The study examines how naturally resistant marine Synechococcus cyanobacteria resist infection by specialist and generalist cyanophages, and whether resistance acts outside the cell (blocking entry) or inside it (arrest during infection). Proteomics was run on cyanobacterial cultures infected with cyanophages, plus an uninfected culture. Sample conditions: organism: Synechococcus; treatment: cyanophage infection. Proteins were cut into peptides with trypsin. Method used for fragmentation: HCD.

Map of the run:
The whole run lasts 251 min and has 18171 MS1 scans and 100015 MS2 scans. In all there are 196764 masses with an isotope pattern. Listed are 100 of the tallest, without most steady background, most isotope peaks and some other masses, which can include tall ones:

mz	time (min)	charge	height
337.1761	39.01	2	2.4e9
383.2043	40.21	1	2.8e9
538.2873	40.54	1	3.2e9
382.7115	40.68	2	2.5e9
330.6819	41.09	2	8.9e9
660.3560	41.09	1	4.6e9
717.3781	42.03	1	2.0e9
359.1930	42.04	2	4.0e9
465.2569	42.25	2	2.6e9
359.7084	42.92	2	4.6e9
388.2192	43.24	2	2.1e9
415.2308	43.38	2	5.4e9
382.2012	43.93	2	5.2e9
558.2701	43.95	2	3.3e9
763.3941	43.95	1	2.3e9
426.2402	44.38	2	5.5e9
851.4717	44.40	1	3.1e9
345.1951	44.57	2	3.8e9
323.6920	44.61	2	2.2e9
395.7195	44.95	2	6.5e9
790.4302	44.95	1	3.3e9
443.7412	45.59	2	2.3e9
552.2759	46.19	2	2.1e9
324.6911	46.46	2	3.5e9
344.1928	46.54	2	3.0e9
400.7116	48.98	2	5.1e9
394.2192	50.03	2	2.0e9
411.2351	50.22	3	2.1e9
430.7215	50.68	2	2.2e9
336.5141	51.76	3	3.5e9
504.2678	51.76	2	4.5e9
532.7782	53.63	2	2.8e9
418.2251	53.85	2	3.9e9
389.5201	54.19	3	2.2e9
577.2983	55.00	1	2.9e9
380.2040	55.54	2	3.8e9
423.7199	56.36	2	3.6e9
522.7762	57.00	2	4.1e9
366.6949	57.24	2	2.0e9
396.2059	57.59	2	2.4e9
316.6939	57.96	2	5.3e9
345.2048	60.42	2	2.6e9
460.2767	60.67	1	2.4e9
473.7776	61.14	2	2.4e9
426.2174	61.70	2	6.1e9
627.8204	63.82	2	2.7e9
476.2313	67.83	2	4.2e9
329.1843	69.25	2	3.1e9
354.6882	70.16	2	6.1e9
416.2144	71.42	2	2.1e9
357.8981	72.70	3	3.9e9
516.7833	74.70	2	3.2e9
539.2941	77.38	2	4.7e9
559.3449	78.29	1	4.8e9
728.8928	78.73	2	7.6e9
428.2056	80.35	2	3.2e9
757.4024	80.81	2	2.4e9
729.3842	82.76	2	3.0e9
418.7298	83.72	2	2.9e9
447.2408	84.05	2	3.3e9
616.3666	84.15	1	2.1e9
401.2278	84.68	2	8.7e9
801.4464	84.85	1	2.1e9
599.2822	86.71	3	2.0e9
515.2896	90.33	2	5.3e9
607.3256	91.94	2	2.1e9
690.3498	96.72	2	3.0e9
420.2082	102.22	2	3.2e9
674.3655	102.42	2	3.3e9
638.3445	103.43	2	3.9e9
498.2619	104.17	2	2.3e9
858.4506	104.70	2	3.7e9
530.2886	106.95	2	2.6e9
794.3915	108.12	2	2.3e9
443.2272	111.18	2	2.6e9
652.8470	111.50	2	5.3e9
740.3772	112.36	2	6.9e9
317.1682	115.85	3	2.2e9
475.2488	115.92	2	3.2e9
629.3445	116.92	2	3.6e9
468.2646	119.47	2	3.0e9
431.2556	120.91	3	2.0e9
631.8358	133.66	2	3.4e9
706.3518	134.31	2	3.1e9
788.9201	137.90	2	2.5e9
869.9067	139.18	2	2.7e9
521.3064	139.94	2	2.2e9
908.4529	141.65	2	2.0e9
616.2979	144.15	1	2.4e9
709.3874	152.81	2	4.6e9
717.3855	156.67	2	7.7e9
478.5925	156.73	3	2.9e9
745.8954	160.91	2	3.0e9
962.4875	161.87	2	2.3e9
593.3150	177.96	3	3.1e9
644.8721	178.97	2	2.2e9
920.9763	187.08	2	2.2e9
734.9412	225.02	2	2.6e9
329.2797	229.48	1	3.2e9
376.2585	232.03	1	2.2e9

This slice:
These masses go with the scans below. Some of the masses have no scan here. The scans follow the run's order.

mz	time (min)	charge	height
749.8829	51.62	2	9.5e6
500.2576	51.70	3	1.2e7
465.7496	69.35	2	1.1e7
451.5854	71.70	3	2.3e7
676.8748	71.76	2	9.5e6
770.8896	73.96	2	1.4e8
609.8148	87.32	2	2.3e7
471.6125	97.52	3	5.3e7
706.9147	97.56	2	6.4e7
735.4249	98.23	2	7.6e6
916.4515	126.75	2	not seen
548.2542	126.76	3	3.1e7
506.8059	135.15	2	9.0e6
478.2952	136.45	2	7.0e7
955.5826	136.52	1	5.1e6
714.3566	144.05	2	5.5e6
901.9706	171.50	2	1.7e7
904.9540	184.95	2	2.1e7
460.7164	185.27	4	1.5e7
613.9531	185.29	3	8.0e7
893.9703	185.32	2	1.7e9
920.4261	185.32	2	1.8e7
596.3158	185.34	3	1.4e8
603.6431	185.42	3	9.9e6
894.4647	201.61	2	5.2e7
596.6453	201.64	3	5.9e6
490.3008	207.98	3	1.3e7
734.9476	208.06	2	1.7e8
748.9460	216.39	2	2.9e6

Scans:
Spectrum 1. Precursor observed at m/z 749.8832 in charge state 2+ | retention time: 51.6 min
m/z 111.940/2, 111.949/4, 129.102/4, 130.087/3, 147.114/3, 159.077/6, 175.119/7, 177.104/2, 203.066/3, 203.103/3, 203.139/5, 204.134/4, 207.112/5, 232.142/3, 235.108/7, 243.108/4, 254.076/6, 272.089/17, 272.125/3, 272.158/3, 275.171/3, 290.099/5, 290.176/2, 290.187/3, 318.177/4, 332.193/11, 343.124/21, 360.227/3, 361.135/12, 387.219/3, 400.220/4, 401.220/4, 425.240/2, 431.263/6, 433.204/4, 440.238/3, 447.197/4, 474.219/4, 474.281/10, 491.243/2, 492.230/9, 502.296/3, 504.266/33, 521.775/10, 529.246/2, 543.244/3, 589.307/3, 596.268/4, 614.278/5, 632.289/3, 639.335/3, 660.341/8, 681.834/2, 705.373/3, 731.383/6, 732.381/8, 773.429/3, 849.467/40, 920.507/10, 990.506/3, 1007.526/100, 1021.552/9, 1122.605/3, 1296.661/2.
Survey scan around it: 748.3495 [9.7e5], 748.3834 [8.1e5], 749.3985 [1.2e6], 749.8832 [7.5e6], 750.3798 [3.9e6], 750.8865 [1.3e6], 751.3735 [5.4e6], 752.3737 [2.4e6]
Assignment: TTSSTTAPIAQAHGR
Assignment confidence: confident, 99%
Could also be: none
Interpreted peaks: 175.119 [y1]; 203.103 [b2]; 232.142 [y2]; 272.125 [b3-H2O]; 425.240 [y8²⁺]; 440.238 [y4]; 632.289 [b7-H2O]; 639.335 [y6]; 849.467 [y8]; 920.507 [y9]; 1021.552 [y10]; 1122.605 [y11]; 1296.661 [y13]

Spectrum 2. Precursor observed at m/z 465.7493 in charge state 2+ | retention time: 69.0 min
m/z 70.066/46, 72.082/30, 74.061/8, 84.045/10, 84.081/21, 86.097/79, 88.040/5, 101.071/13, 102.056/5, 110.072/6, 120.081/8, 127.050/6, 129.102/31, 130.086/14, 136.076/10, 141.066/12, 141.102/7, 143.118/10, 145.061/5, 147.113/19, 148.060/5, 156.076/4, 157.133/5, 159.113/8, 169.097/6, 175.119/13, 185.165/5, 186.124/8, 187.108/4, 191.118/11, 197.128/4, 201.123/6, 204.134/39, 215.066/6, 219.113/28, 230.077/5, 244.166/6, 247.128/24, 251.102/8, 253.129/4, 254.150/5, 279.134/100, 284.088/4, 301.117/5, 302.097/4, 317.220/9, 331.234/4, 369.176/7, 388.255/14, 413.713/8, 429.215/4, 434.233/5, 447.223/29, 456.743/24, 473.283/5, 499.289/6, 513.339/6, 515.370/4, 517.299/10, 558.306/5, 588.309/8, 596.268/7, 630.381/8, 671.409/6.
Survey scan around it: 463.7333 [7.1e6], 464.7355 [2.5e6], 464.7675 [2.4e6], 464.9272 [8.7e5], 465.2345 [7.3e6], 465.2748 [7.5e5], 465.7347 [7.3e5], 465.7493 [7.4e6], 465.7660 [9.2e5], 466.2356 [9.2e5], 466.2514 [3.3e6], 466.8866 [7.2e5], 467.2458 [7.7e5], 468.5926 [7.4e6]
Assignment: EGNLEQLK
Assignment confidence: tentative, 40%
Could also be: QGDLEAIK(cam) (doubtful, 20%); anything else (tentative, 40%)
Interpreted peaks for the first candidate: 84.045 [Imm-E-H2O]; 84.081 [Imm-K-NH3]; 86.097 [Imm-L/I]; 101.071 [Imm-Q]; 102.056 [a1]; 129.102 [y1-H2O]; 130.086 [y1-NH3]; 147.113 [y1]; 284.088 [b3-NH3]; 301.117 [b3]; 388.255 [y3]; 456.743 [p-H2O²⁺]; 499.289 [y4-H2O]; 517.299 [y4]; 630.381 [y5]

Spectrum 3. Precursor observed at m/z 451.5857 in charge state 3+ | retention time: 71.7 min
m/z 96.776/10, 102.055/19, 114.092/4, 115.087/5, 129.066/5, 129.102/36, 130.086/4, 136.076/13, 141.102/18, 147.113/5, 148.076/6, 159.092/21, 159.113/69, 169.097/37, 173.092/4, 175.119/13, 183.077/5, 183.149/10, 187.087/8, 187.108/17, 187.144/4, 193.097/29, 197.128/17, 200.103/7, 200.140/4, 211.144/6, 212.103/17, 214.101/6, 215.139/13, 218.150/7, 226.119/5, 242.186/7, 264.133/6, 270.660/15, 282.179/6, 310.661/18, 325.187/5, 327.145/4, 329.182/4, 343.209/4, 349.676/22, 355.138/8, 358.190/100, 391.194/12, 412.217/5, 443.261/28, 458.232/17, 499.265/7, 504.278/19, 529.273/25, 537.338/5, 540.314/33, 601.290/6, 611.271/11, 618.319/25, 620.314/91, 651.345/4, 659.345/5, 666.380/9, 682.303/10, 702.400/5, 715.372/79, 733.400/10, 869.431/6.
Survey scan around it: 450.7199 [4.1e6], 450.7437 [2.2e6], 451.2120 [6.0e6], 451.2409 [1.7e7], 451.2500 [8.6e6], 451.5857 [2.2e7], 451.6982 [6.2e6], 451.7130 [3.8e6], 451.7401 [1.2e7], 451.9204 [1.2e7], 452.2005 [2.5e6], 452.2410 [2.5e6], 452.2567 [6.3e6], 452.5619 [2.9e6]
Assignment: EILKAEEPPQAK
Assignment confidence: confident, 99%
Could also be: none
Interpreted peaks: 102.055 [a1]; 129.102 [y1-H2O]; 130.086 [y1-NH3]; 147.113 [y1]; 200.140 [y2-H2O]; 215.139 [a2]; 218.150 [y2]; 270.660 [y5²⁺]; 329.182 [y3-NH3]; 443.261 [y4]; 499.265 [y9²⁺]; 504.278 [b9²⁺]; 537.338 [b5-H2O]; 540.314 [y5]; 651.345 [y6-H2O]; 666.380 [b6-H2O]; 869.431 [y8]

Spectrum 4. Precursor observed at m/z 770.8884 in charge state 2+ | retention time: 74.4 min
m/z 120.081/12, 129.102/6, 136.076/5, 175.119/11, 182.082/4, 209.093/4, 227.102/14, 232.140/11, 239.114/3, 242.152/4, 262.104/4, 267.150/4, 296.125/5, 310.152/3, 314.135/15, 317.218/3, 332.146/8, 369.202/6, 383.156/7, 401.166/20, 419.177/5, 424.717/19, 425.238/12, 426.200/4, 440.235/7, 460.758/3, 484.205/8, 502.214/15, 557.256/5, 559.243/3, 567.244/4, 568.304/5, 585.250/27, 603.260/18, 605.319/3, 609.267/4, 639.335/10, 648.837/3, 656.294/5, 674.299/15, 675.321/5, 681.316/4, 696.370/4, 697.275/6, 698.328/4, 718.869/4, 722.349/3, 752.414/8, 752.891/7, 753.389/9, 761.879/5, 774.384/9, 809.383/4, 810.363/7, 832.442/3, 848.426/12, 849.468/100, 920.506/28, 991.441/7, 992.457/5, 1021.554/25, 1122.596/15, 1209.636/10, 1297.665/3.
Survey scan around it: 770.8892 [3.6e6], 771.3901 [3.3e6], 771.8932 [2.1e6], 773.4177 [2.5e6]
Compared with scan 1, this peptide measures about 42.01 Da heavier. The peaks in common include that scan's y2, y4, y6, y8, y8²⁺, y9, y10 and y11.
Assignment: (ac)-TTSSTTAPIAQAHGR
Assignment confidence: confident, 99%
Could also be: none
Interpreted peaks: 175.119 [y1]; 227.102 [b2-H2O]; 232.140 [y2]; 314.135 [b3-H2O]; 332.146 [b3]; 369.202 [y3]; 401.166 [b4-H2O]; 419.177 [b4]; 425.238 [y8²⁺]; 440.235 [y4]; 460.758 [y9²⁺]; 502.214 [b5-H2O]; 603.260 [b6-H2O]; 605.319 [y12²⁺]; 639.335 [y6]; 648.837 [y13²⁺]; 674.299 [b7-H2O]; 675.321 [b14-NH3²⁺]; 752.414 [y7]; 761.879 [p-H2O²⁺]; 832.442 [y8-NH3]; 849.468 [y8]; 920.506 [y9]; 1021.554 [y10]; 1122.596 [y11]; 1209.636 [y12]

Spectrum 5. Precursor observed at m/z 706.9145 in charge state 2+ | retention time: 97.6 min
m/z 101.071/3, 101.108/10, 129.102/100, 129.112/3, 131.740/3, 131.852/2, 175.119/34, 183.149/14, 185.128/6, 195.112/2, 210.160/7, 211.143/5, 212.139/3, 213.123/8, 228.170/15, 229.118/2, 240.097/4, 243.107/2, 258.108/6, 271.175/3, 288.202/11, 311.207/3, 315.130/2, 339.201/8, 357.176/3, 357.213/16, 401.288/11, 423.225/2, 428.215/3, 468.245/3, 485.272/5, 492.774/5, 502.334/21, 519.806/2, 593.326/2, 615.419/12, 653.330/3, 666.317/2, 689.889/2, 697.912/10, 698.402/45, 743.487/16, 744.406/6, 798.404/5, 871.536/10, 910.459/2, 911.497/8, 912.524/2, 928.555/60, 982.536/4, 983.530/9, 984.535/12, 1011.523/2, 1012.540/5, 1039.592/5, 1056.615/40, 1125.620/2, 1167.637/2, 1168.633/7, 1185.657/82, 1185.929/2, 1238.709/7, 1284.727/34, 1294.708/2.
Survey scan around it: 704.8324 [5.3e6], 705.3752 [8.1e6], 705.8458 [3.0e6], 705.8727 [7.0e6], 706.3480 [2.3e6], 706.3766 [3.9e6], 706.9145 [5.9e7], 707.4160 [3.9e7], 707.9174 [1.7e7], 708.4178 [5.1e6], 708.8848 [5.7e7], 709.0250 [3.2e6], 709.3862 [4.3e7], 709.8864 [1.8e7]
Assignment: KVEQGQQITLLR
Assignment confidence: confident, 99%
Could also be: none
Interpreted peaks: 101.071 [Imm-Q]; 101.108 [a1]; 129.112 [Imm-R]; 175.119 [y1]; 210.160 [b2-H2O]; 211.143 [b2-NH3]; 228.170 [b2]; 229.118 [internal-VE]; 240.097 [internal-EQ-H2O]; 258.108 [internal-EQ]; 271.175 [y2-NH3]; 288.202 [y2]; 315.130 [internal-EQG]; 339.201 [b3-H2O]; 357.176 [internal-VEQ]; 357.213 [b3]; 401.288 [y3]; 468.245 [b4-NH3]; 485.272 [b4]; 502.334 [y4]; 519.806 [y9-H2O²⁺]; 593.326 [y10²⁺]; 615.419 [y5]; 653.330 [b6-NH3]; 697.912 [p-H2O²⁺]; 698.402 [p-NH3²⁺]; 798.404 [b7]; 871.536 [y7]; 911.497 [b8]; 928.555 [y8]; 1012.540 [b9]; 1039.592 [y9-NH3]; 1056.615 [y9]; 1125.620 [b10]; 1167.637 [y10-H2O]; 1168.633 [y10-NH3]; 1185.657 [y10]; 1238.709 [b11]; 1284.727 [y11]

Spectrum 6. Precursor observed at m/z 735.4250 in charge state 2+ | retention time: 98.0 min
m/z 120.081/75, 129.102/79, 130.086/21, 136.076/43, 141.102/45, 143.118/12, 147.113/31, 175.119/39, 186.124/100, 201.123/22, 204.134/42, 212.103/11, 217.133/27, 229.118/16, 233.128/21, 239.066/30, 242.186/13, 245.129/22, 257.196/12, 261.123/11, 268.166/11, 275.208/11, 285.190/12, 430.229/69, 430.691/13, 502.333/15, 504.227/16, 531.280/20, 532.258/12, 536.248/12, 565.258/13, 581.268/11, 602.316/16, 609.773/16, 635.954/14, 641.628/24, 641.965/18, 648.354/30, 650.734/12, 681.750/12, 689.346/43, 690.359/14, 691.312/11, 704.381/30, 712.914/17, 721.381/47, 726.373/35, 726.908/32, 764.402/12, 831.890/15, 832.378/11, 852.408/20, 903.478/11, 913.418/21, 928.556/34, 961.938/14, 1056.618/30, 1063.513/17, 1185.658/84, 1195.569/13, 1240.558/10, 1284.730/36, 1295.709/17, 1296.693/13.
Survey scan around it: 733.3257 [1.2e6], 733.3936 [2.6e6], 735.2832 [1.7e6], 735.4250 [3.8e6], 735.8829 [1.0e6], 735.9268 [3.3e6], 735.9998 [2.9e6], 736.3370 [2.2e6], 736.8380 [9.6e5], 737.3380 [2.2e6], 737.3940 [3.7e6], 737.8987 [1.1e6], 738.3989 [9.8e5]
Against scan 5, this peptide measures about 57.02 Da heavier. Shared peaks include scan 5's y1, y4, y8, y9, y10 and y11. Shifted by that mass: scan 5's b2 to 285.190.
Assignment: K(cam)VEQGQQITLLR
Assignment confidence: fairly confident, 85%
Could also be: anything else (doubtful, 15%)
Interpreted peaks: 175.119 [y1]; 257.196 [a2]; 268.166 [b2-NH3]; 285.190 [b2]; 502.333 [y4]; 726.908 [p-NH3²⁺]; 928.556 [y8]; 1056.618 [y9]; 1185.658 [y10]; 1284.730 [y11]

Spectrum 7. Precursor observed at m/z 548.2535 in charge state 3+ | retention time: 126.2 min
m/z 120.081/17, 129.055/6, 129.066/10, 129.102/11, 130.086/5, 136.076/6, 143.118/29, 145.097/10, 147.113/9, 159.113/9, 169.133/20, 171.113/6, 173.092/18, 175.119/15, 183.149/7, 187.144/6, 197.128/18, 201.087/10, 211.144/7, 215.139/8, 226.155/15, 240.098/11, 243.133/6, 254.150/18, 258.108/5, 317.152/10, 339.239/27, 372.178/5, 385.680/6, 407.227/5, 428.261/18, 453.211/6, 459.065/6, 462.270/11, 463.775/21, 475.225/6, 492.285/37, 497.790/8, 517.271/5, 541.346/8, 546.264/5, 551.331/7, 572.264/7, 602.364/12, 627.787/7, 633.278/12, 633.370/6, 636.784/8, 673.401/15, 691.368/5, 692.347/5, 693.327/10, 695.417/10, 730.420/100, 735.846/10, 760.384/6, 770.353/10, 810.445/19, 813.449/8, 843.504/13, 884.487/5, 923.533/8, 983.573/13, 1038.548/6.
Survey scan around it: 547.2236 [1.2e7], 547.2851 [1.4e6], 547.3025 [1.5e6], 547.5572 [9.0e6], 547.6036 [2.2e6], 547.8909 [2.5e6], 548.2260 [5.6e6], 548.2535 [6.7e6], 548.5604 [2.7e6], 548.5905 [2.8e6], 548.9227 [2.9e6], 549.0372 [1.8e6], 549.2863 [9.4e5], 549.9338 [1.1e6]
Assignment: EQLEELMHSAGEGGR
Assignment confidence: fairly confident, 90%
Could also be: none
Interpreted peaks: 175.119 [y1]; 240.098 [b2-H2O]; 258.108 [b2]; 317.152 [y7²⁺]; 385.680 [y8²⁺]; 475.225 [y5]; 546.264 [y6]; 572.264 [y11²⁺]; 627.787 [y12-H2O²⁺]; 636.784 [y12²⁺]; 693.327 [y13²⁺]; 770.353 [y8]

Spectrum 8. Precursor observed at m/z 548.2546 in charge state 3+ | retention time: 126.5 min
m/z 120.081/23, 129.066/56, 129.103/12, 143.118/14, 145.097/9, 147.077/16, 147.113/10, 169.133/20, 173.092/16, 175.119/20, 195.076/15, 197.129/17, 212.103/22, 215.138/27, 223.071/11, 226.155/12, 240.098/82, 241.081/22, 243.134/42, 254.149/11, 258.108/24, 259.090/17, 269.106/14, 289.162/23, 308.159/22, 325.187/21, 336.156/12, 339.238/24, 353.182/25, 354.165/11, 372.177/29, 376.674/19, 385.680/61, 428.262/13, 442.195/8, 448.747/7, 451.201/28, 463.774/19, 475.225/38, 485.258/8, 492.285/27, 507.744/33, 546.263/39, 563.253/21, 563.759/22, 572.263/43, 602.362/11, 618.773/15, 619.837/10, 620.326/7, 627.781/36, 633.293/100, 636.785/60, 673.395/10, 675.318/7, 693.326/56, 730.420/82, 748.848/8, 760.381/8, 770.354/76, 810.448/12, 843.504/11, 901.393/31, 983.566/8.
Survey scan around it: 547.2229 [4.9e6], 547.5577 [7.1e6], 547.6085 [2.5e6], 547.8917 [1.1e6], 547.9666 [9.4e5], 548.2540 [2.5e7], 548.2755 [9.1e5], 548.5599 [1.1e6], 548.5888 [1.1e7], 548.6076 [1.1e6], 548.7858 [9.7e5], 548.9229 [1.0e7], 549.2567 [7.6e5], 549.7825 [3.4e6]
The same precursor as scan 7 and at about the same time. Shared peaks include scan 7's y1, y5, y6, y8, y8²⁺, y11²⁺, y12²⁺ and y13²⁺.
Assignment: EQLEELMHSAGEGGR
Assignment confidence: confident, 99%
Could also be: none
Interpreted peaks: 129.066 [internal-AG]; 175.119 [y1]; 215.138 [internal-LE-CO]; 240.098 [b2-H2O]; 241.081 [b2-NH3]; 243.134 [internal-LE]; 258.108 [b2]; 259.090 [internal-EE]; 269.106 [internal-MH]; 289.162 [y3]; 353.182 [b3-H2O]; 354.165 [b3-NH3]; 372.177 [internal-LEE]; 376.674 [y8-H2O²⁺]; 385.680 [y8²⁺]; 442.195 [y9-H2O²⁺]; 451.201 [y9²⁺]; 475.225 [y5]; 485.258 [internal-LEEL]; 507.744 [y10²⁺]; 546.263 [y6]; 563.253 [y11-H2O²⁺]; 563.759 [y11-H2O²⁺ isotope]; 572.263 [y11²⁺]; 627.781 [y12-H2O²⁺]; 633.293 [y7]; 636.785 [y12²⁺]; 693.326 [y13²⁺]; 748.848 [y14-NH3²⁺]; 770.354 [y8]; 901.393 [y9]

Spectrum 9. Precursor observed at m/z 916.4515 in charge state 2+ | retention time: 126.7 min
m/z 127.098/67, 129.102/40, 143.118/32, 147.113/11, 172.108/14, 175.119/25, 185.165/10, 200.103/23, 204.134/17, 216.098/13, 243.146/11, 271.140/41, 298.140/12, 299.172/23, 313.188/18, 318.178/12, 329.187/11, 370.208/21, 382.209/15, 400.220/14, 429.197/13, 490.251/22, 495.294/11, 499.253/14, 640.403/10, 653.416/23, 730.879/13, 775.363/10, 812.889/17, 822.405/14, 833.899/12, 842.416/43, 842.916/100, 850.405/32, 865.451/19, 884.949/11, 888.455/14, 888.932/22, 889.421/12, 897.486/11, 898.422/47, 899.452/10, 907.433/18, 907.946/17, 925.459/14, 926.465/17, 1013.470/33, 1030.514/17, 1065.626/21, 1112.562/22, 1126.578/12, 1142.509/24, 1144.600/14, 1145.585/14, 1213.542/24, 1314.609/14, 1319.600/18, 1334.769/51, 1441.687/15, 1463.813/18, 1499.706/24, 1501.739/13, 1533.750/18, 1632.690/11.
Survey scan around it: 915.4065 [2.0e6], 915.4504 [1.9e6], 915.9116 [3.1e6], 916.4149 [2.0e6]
Assignment: (cam)-IQTISSDGPTVDDIEGK
Assignment confidence: tentative, 40%
Could also be: anything else (tentative, 60%)
Interpreted peaks: 129.102 [y1-H2O]; 143.118 [a1]; 147.113 [y1]; 204.134 [y2]; 299.172 [b2]; 382.209 [b3-H2O]; 400.220 [b3]; 495.294 [b4-H2O]; 822.405 [y16-H2O²⁺]; 907.433 [p-H2O²⁺]; 907.946 [p-NH3²⁺]; 1013.470 [y10-NH3]; 1030.514 [y10]; 1319.600 [y13]; 1499.706 [b14]; 1533.750 [y15]

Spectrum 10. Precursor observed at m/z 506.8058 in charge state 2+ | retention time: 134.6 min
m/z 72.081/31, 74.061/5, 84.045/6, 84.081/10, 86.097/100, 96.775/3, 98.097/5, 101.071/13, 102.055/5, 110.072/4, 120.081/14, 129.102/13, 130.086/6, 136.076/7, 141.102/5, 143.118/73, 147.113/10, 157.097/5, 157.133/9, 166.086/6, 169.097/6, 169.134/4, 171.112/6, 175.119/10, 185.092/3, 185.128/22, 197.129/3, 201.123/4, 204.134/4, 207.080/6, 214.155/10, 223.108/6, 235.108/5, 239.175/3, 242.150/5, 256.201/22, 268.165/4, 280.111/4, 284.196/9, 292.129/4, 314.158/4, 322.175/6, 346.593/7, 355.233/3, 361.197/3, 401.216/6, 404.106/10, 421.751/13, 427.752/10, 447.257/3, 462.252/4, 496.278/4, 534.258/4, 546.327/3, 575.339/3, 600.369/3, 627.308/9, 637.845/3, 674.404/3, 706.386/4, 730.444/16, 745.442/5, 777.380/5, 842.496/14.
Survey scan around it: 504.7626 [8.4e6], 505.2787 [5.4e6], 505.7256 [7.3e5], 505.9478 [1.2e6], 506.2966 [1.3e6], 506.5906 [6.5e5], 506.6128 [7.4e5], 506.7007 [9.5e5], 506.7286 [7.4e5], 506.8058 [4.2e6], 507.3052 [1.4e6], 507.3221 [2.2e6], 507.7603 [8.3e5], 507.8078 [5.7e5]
Assignment: (cam)-LPAVIDLSK
Assignment confidence: leaning, 75%
Could also be: anything else (doubtful, 25%)
Interpreted peaks: 72.081 [Imm-V]; 84.081 [Imm-K-NH3]; 86.097 [Imm-L/I]; 129.102 [y1-H2O]; 130.086 [y1-NH3]; 141.102 [internal-PA-CO]; 143.118 [a1]; 147.113 [y1]; 169.097 [internal-PA]; 171.112 [b1]; 201.123 [internal-LS]; 268.165 [b2]; 284.196 [internal-AVI]; 421.751 [y8²⁺]; 462.252 [y4]; 496.278 [internal-PAVID]; 575.339 [y5]; 674.404 [y6]; 745.442 [y7]; 842.496 [y8]

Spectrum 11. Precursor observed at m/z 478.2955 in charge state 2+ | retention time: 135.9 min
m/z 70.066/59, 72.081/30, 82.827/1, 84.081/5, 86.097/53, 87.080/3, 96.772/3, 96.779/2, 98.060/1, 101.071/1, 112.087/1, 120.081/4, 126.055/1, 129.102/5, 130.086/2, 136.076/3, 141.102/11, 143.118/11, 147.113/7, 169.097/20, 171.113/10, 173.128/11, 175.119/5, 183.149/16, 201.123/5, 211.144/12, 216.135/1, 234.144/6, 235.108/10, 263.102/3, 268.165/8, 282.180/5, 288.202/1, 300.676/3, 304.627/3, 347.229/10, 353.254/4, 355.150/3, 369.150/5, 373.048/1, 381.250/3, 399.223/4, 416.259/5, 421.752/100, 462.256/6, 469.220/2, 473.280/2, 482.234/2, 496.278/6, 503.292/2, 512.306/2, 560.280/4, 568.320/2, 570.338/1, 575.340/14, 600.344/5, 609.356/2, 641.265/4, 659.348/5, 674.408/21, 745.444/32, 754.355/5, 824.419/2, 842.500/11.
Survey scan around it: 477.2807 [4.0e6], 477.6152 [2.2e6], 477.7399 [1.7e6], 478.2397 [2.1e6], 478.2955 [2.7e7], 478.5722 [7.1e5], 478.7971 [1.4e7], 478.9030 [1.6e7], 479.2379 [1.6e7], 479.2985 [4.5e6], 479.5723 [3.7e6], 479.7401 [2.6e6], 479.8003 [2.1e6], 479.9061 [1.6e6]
Assignment: LPAVIDLSK
Assignment confidence: confident, 99%
Could also be: none
Interpreted peaks: 70.066 [Imm-P]; 72.081 [Imm-V]; 84.081 [Imm-K-NH3]; 86.097 [Imm-L/I]; 129.102 [y1-H2O]; 130.086 [y1-NH3]; 141.102 [internal-PA-CO]; 143.118 [internal-AV-CO]; 147.113 [y1]; 169.097 [internal-PA]; 171.113 [internal-AV]; 173.128 [internal-LS-CO]; 183.149 [a2]; 201.123 [internal-LS]; 211.144 [b2]; 216.135 [y2-H2O]; 234.144 [y2]; 268.165 [internal-PAV]; 282.180 [b3]; 347.229 [y3]; 353.254 [a4]; 381.250 [b4]; 399.223 [internal-AVID]; 421.752 [y8²⁺]; 462.256 [y4]; 496.278 [internal-PAVID]; 575.340 [y5]; 609.356 [b6]; 674.408 [y6]; 745.444 [y7]; 842.500 [y8]

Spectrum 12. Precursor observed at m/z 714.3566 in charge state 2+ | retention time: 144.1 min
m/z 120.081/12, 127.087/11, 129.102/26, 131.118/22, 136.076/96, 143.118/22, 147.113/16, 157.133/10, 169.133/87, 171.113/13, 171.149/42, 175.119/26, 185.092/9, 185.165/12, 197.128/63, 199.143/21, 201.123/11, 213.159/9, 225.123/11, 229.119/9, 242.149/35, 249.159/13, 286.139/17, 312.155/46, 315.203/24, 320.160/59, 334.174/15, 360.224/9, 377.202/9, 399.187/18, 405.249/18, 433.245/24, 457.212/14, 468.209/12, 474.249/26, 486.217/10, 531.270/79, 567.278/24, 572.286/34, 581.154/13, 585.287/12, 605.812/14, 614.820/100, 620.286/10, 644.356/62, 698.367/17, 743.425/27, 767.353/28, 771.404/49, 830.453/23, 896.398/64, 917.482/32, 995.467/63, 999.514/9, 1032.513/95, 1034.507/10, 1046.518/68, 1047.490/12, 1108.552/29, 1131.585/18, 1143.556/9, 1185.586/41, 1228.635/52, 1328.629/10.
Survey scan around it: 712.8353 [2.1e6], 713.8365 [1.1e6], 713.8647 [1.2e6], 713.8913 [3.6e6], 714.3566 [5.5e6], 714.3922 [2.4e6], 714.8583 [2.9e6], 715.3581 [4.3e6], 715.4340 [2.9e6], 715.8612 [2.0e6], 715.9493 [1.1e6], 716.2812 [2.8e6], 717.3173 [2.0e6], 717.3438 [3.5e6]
Assignment: VGYLVEFNETEK
Assignment confidence: confident, 99%
Could also be: none
Interpreted peaks: 120.081 [Imm-F]; 129.102 [a2]; 136.076 [Imm-Y]; 147.113 [y1]; 320.160 [b3]; 334.174 [internal-GYL]; 377.202 [y3]; 405.249 [a4]; 433.245 [b4]; 620.286 [y5]; 767.353 [y6]; 896.398 [y7]; 995.467 [y8]; 1108.552 [y9]; 1328.629 [y11]
Further peaks fit a co-eluting peptide: VVPVDSSVLGPMAR, charge 2, m/z 713.89; its peaks: 175.119 [y1]; 199.143 [b2]; 474.249 [y4]; 531.270 [y5]; 644.356 [y6]; 743.425 [y7]; 830.453 [y8]; 917.482 [y9]; 1032.513 [y10]; 1131.585 [y11]; 1228.635 [y12]

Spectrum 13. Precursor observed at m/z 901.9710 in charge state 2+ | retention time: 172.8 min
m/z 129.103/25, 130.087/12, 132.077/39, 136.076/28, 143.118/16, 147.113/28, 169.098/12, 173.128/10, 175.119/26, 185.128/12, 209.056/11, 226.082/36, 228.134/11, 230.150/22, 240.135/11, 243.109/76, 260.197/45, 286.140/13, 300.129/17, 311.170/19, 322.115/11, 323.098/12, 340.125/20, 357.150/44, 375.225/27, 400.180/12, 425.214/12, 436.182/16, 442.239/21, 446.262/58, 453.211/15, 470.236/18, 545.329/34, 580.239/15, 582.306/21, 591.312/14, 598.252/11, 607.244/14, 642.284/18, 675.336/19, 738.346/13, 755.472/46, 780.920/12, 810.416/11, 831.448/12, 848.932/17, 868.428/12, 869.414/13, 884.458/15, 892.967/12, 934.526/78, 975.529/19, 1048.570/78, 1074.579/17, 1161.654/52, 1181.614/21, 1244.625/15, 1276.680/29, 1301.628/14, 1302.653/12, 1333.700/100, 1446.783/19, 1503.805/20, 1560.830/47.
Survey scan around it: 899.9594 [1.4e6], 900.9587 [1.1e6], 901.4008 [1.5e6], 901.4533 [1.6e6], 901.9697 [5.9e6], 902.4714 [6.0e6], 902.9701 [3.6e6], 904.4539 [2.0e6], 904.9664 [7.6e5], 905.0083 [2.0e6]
Assignment: none found

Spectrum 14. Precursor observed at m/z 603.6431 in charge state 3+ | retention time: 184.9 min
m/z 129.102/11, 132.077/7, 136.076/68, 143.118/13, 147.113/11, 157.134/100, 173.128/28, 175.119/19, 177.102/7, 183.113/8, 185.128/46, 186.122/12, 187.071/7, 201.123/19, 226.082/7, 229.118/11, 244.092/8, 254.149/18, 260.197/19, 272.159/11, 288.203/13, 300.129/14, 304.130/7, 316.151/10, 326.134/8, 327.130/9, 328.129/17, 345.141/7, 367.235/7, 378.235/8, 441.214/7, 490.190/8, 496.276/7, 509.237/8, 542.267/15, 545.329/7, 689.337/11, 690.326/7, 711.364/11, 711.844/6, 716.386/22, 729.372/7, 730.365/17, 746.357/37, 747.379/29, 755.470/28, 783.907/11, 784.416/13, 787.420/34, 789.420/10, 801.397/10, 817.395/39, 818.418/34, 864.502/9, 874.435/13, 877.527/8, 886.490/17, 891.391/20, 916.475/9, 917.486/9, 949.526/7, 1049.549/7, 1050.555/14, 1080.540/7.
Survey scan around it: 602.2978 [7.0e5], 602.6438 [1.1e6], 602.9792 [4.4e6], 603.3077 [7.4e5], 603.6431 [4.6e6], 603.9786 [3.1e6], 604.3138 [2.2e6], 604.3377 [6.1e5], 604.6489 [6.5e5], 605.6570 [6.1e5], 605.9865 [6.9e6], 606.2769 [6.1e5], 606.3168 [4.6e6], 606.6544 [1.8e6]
Assignment: NQGGLGDINYPLVADLK plus a sodium ion in place of a proton (+21.982 Da), site not determined
Assignment confidence: tentative, 40%
Could also be: anything else (tentative, 60%)
Interpreted peaks: 129.102 [y1-H2O]; 136.076 [Imm-Y]; 147.113 [y1]; 226.082 [b2-NH3]; 260.197 [y2]; 300.129 [b3]; 378.235 [y7²⁺]; 545.329 [y5]; 755.470 [y7]; 783.907 [y15²⁺]; 784.416 [y15²⁺ isotope]; 891.391 [b9]

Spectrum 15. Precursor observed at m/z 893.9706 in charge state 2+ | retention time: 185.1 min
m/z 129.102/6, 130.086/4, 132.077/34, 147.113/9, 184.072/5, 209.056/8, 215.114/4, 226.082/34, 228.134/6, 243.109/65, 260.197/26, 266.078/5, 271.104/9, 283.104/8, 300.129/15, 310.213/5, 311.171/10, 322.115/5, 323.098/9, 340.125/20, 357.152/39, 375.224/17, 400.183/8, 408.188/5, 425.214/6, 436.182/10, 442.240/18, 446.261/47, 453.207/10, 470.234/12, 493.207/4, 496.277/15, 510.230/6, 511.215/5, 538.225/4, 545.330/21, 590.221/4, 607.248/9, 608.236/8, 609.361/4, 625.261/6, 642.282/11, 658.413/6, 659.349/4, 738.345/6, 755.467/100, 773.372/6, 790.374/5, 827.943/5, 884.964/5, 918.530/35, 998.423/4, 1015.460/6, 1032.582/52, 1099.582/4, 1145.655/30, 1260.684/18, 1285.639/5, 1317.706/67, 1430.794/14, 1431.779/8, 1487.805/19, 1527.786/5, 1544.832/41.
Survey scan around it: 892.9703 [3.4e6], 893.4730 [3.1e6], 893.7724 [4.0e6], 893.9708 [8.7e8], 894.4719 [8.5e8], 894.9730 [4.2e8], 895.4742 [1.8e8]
Assignment: NQGGLGDINYPLVADLK
Assignment confidence: confident, 99%
Could also be: none
Interpreted peaks: 129.102 [y1-H2O]; 130.086 [y1-NH3]; 147.113 [y1]; 215.114 [a2]; 226.082 [b2-NH3]; 228.134 [internal-IN]; 243.109 [b2]; 260.197 [y2]; 283.104 [b3-NH3]; 300.129 [b3]; 310.213 [internal-PLV]; 340.125 [b4-NH3]; 357.152 [b4]; 375.224 [y3]; 400.183 [internal-GDIN]; 442.240 [a5]; 446.261 [y4]; 453.207 [b5-NH3]; 470.234 [b5]; 496.277 [internal-PLVAD]; 510.230 [b6-NH3]; 545.330 [y5]; 609.361 [internal-PLVADL]; 625.261 [b7-NH3]; 642.282 [b7]; 658.413 [y6]; 738.345 [b8-NH3]; 755.467 [y7]; 827.943 [y16-H2O²⁺]; 884.964 [p-H2O²⁺]; 918.530 [y8]; 1032.582 [y9]; 1145.655 [y10]; 1260.684 [y11]; 1317.706 [y12]; 1430.794 [y13]; 1487.805 [y14]; 1544.832 [y15]

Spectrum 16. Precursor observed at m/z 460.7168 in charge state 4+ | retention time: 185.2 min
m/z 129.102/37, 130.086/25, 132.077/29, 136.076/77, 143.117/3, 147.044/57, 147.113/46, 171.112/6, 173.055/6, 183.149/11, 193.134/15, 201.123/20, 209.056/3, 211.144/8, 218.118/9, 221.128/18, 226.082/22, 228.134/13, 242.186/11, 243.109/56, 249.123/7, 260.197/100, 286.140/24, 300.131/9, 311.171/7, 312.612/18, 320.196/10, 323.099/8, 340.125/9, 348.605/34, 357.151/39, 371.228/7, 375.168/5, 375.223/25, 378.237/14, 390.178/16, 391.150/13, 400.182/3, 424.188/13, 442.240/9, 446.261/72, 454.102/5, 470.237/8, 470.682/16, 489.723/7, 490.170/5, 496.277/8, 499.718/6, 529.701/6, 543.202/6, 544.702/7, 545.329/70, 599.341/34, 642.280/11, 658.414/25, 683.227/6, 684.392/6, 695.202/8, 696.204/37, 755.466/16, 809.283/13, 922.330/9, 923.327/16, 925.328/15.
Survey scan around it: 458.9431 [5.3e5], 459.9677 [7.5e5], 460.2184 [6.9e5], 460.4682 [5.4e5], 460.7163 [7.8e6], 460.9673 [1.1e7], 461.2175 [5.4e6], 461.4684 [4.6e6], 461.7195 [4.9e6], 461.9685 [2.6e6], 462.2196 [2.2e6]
Against scan 15, this peptide measures about 52.91 Da heavier. Recurring here: that scan's b5, y1, y2, y3, y4, y5, y6 and y7. Shifted by that mass: scan 15's b7 to 695.202.
Assignment: NQGGLGDINYPLVADLK with an iron(III) ion in place of three protons (+52.911 Da) (unlocalised)
Assignment confidence: fairly confident, 90%
Could also be: none
Interpreted peaks: 129.102 [y1-H2O]; 130.086 [y1-NH3]; 136.076 [Imm-Y]; 143.117 [internal-GL-CO]; 147.113 [y1]; 171.112 [internal-GL]; 183.149 [internal-PL-CO]; 211.144 [internal-PL]; 226.082 [b2-NH3]; 228.134 [internal-IN]; 242.186 [y2-H2O]; 243.109 [b2]; 260.197 [y2]; 286.140 [internal-VAD]; 300.131 [b3]; 340.125 [b4-NH3]; 357.151 [b4]; 375.168 [internal-NYP]; 375.223 [y3]; 378.237 [y7²⁺]; 442.240 [a5]; 446.261 [y4]; 470.237 [b5]; 496.277 [internal-PLVAD]; 545.329 [y5]; 658.414 [y6]; 695.202 [b7]; 755.466 [y7]; 922.330 [b9]

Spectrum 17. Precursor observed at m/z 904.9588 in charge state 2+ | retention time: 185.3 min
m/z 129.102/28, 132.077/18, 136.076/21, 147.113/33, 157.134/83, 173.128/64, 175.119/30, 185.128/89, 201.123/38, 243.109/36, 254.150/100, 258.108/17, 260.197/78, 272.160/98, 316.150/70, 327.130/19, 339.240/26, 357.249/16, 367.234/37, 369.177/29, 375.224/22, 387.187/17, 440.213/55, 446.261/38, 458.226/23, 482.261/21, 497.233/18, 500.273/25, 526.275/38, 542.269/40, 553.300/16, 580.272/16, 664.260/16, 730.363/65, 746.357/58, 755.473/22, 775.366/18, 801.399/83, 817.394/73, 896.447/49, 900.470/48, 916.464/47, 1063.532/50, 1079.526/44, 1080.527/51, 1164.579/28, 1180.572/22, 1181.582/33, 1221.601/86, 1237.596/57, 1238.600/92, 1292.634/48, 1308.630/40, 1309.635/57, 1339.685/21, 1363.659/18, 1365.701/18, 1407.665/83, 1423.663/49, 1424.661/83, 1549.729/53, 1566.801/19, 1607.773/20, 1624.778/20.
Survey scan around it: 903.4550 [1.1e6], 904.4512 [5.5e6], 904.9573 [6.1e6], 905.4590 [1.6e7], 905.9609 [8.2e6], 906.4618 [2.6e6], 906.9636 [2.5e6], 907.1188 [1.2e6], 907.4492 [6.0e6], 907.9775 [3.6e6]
Against scan 15, this peptide measures about 21.98 Da heavier. Shared peaks include that scan's b2, y1, y2, y3, y4 and y7. Shifted by that mass: that scan's b7 to 664.260, y12 to 1339.685, y15 to 1566.801.
Assignment: NQGGLGDINYPLVADLK, carrying a sodium ion in place of a proton (+21.982 Da) at an undetermined site
Assignment confidence: fairly confident, 90%
Could also be: none
Interpreted peaks: 129.102 [y1-H2O]; 136.076 [Imm-Y]; 147.113 [y1]; 243.109 [b2]; 260.197 [y2]; 375.224 [y3]; 446.261 [y4]; 664.260 [b7]; 755.473 [y7]; 896.447 [p-NH3²⁺]; 1339.685 [y12]; 1363.659 [b13]; 1549.729 [b15]; 1566.801 [y15]

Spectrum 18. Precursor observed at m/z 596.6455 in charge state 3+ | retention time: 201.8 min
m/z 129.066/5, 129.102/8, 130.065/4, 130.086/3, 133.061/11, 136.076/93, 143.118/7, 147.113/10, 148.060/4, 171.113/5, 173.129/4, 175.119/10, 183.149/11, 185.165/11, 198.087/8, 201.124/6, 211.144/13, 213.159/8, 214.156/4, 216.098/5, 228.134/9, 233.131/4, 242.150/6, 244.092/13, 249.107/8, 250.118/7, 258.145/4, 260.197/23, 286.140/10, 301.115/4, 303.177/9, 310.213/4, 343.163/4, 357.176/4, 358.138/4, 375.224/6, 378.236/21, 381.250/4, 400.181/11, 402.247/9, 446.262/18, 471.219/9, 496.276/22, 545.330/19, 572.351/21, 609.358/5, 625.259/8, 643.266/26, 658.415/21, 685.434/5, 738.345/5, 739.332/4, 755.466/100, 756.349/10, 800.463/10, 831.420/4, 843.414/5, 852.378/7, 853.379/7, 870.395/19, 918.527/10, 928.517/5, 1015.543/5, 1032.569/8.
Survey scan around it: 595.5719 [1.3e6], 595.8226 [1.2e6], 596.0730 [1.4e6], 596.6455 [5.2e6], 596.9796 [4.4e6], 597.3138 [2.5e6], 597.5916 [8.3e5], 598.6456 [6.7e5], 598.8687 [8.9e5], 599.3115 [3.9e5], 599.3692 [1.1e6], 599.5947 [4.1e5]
Relative to scan 15, the neutral mass is about 0.99 Da heavier. Recurring here: that scan's y2, y3, y4, y5, y6, y7, y8 and y9. Shifted by that mass: scan 15's b2 to 244.092, b3 to 301.115, b4 to 358.138, b5 to 471.219, b7 to 643.266.
Assignment: N(deam)QGGLGDINYPLVADLK
Assignment confidence: fairly confident, 95%
Could also be: none
Interpreted peaks: 129.102 [y1-H2O]; 130.086 [y1-NH3]; 136.076 [Imm-Y]; 143.118 [internal-GL-CO]; 147.113 [y1]; 171.113 [internal-GL]; 183.149 [internal-PL-CO]; 185.165 [internal-LV-CO]; 211.144 [internal-PL]; 213.159 [internal-LV]; 216.098 [a2]; 228.134 [internal-IN]; 244.092 [b2]; 260.197 [y2]; 286.140 [internal-LGD]; 301.115 [b3]; 310.213 [internal-PLV]; 343.163 [internal-DIN]; 358.138 [b4]; 375.224 [y3]; 378.236 [y7²⁺]; 381.250 [internal-PLVA]; 400.181 [internal-GDIN]; 446.262 [y4]; 471.219 [b5]; 496.276 [internal-PLVAD]; 545.330 [y5]; 609.358 [internal-PLVADL]; 625.259 [b7-H2O]; 643.266 [b7]; 658.415 [y6]; 738.345 [b8-H2O]; 739.332 [b8-NH3]; 755.466 [y7]; 756.349 [b8]; 852.378 [b9-H2O]; 853.379 [b9-NH3]; 870.395 [b9]; 918.527 [y8]; 1015.543 [y9-NH3]; 1032.569 [y9]

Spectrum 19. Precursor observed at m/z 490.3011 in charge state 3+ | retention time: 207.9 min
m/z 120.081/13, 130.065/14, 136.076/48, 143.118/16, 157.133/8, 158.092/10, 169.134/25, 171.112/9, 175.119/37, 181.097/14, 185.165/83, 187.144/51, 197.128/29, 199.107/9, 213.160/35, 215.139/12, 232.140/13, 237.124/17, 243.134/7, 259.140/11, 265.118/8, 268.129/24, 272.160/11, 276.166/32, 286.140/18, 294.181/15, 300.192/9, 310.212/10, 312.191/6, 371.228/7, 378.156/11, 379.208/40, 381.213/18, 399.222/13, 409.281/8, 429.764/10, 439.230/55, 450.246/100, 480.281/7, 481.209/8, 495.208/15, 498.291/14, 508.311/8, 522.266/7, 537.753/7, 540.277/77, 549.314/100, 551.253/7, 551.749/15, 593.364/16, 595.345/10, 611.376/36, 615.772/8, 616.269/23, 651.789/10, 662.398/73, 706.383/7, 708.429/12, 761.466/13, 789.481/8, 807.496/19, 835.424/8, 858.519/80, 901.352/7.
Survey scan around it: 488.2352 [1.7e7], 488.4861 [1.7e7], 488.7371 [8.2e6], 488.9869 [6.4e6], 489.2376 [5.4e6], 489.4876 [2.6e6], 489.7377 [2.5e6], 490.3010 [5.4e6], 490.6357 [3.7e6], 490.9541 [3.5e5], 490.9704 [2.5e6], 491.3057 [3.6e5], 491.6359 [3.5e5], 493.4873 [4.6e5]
Assignment: VISPTLPVIVAFGR
Assignment confidence: confident, 99%
Could also be: none
Interpreted peaks: 120.081 [Imm-F]; 143.118 [internal-VA-CO]; 158.092 [y1-NH3]; 169.134 [internal-PV-CO]; 171.112 [internal-VA]; 175.119 [y1]; 181.097 [internal-PT-H2O]; 185.165 [a2]; 187.144 [internal-TL-CO]; 197.128 [internal-PV]; 199.107 [internal-PT]; 213.160 [b2]; 215.139 [internal-TL]; 232.140 [y2]; 268.129 [internal-SPT-H2O]; 286.140 [internal-SPT]; 294.181 [internal-PTL-H2O]; 300.192 [b3]; 310.212 [internal-LPV]; 312.191 [internal-PTL]; 379.208 [y3]; 399.222 [internal-ISPT]; 409.281 [internal-PVIV]; 429.764 [y8²⁺]; 450.246 [y4]; 480.281 [b5-H2O]; 498.291 [b5]; 508.311 [internal-PTLPV]; 549.314 [y5]; 593.364 [b6-H2O]; 611.376 [b6]; 662.398 [y6]; 708.429 [b7]; 761.466 [y7]; 789.481 [b8-H2O]; 807.496 [b8]; 858.519 [y8]

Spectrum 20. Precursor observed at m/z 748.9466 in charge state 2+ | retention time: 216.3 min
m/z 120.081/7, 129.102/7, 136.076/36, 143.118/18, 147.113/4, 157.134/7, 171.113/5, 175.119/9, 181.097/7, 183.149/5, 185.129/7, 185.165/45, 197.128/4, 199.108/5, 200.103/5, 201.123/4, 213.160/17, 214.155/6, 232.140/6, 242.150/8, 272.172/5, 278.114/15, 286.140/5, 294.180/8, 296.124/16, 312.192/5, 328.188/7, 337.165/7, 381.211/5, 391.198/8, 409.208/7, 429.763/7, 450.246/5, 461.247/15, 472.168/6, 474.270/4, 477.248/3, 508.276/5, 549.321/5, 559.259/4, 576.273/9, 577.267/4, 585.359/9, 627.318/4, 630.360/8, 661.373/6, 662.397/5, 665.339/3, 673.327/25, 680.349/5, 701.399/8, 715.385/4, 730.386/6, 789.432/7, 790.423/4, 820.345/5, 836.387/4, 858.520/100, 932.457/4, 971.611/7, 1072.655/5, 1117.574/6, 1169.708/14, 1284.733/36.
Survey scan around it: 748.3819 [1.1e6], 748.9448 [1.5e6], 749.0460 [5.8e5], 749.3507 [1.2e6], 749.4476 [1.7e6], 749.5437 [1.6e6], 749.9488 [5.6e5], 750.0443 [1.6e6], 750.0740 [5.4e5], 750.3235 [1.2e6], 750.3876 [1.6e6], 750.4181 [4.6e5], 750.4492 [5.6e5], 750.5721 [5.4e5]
Against scan 19, this peptide measures about 28.00 Da heavier. The peaks in common include that scan's b2, y1, y2, y4, y5, y6, y8 and y8²⁺. Moved by the same mass: that scan's b3 to 328.188.
Assignment: VIS(fo)PTLPVIVAFGR
Assignment confidence: fairly confident, 90%
Could also be: none
Interpreted peaks: 120.081 [Imm-F]; 143.118 [internal-VA-CO]; 171.113 [internal-VA]; 175.119 [y1]; 181.097 [internal-PT-H2O]; 185.165 [a2]; 197.128 [internal-PV]; 199.108 [internal-PT]; 213.160 [b2]; 232.140 [y2]; 294.180 [internal-PTL-H2O]; 312.192 [internal-PTL]; 328.188 [b3]; 429.763 [y8²⁺]; 450.246 [y4]; 508.276 [b5-H2O]; 549.321 [y5]; 585.359 [y11²⁺]; 662.397 [y6]; 858.520 [y8]; 971.611 [y9]; 1072.655 [y10]; 1169.708 [y11]; 1284.733 [y12]

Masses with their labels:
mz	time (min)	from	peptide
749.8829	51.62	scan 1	TTSSTTAPIAQAHGR
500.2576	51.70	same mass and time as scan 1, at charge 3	TTSSTTAPIAQAHGR
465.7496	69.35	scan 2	EGNLEQLK (only a guess)
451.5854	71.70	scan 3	EILKAEEPPQAK
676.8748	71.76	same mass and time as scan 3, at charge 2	EILKAEEPPQAK
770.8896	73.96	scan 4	(ac)-TTSSTTAPIAQAHGR
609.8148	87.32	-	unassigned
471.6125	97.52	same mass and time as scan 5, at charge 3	KVEQGQQITLLR
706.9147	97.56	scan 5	KVEQGQQITLLR
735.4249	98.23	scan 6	K(cam)VEQGQQITLLR
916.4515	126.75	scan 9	(cam)-IQTISSDGPTVDDIEGK (only a guess)
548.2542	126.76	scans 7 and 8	EQLEELMHSAGEGGR
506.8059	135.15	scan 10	(cam)-LPAVIDLSK (uncertain)
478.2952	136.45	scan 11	LPAVIDLSK
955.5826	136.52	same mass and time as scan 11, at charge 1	LPAVIDLSK
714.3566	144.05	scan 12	VGYLVEFNETEK
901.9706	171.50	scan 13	unassigned
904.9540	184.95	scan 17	NQGGLGDINYPLVADLK, carrying a sodium ion in place of a proton (+21.982 Da) at an undetermined site
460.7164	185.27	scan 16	NQGGLGDINYPLVADLK + an iron(III) ion in place of three protons (+52.911 Da) (site open)
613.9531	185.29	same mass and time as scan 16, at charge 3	NQGGLGDINYPLVADLK with an iron(III) ion in place of three protons (+52.911 Da); the site is not settled
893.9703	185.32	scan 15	NQGGLGDINYPLVADLK
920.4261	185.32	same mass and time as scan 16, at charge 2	NQGGLGDINYPLVADLK and an iron(III) ion in place of three protons (+52.911 Da), position not fixed by the fragments
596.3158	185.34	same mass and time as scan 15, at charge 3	NQGGLGDINYPLVADLK
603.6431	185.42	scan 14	NQGGLGDINYPLVADLK with a sodium ion in place of a proton (+21.982 Da); the site is not settled (only a guess)
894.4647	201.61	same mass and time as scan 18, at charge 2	N(deam)QGGLGDINYPLVADLK
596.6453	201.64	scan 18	N(deam)QGGLGDINYPLVADLK
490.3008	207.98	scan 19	VISPTLPVIVAFGR
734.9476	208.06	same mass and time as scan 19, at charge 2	VISPTLPVIVAFGR
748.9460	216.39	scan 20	VIS(fo)PTLPVIVAFGR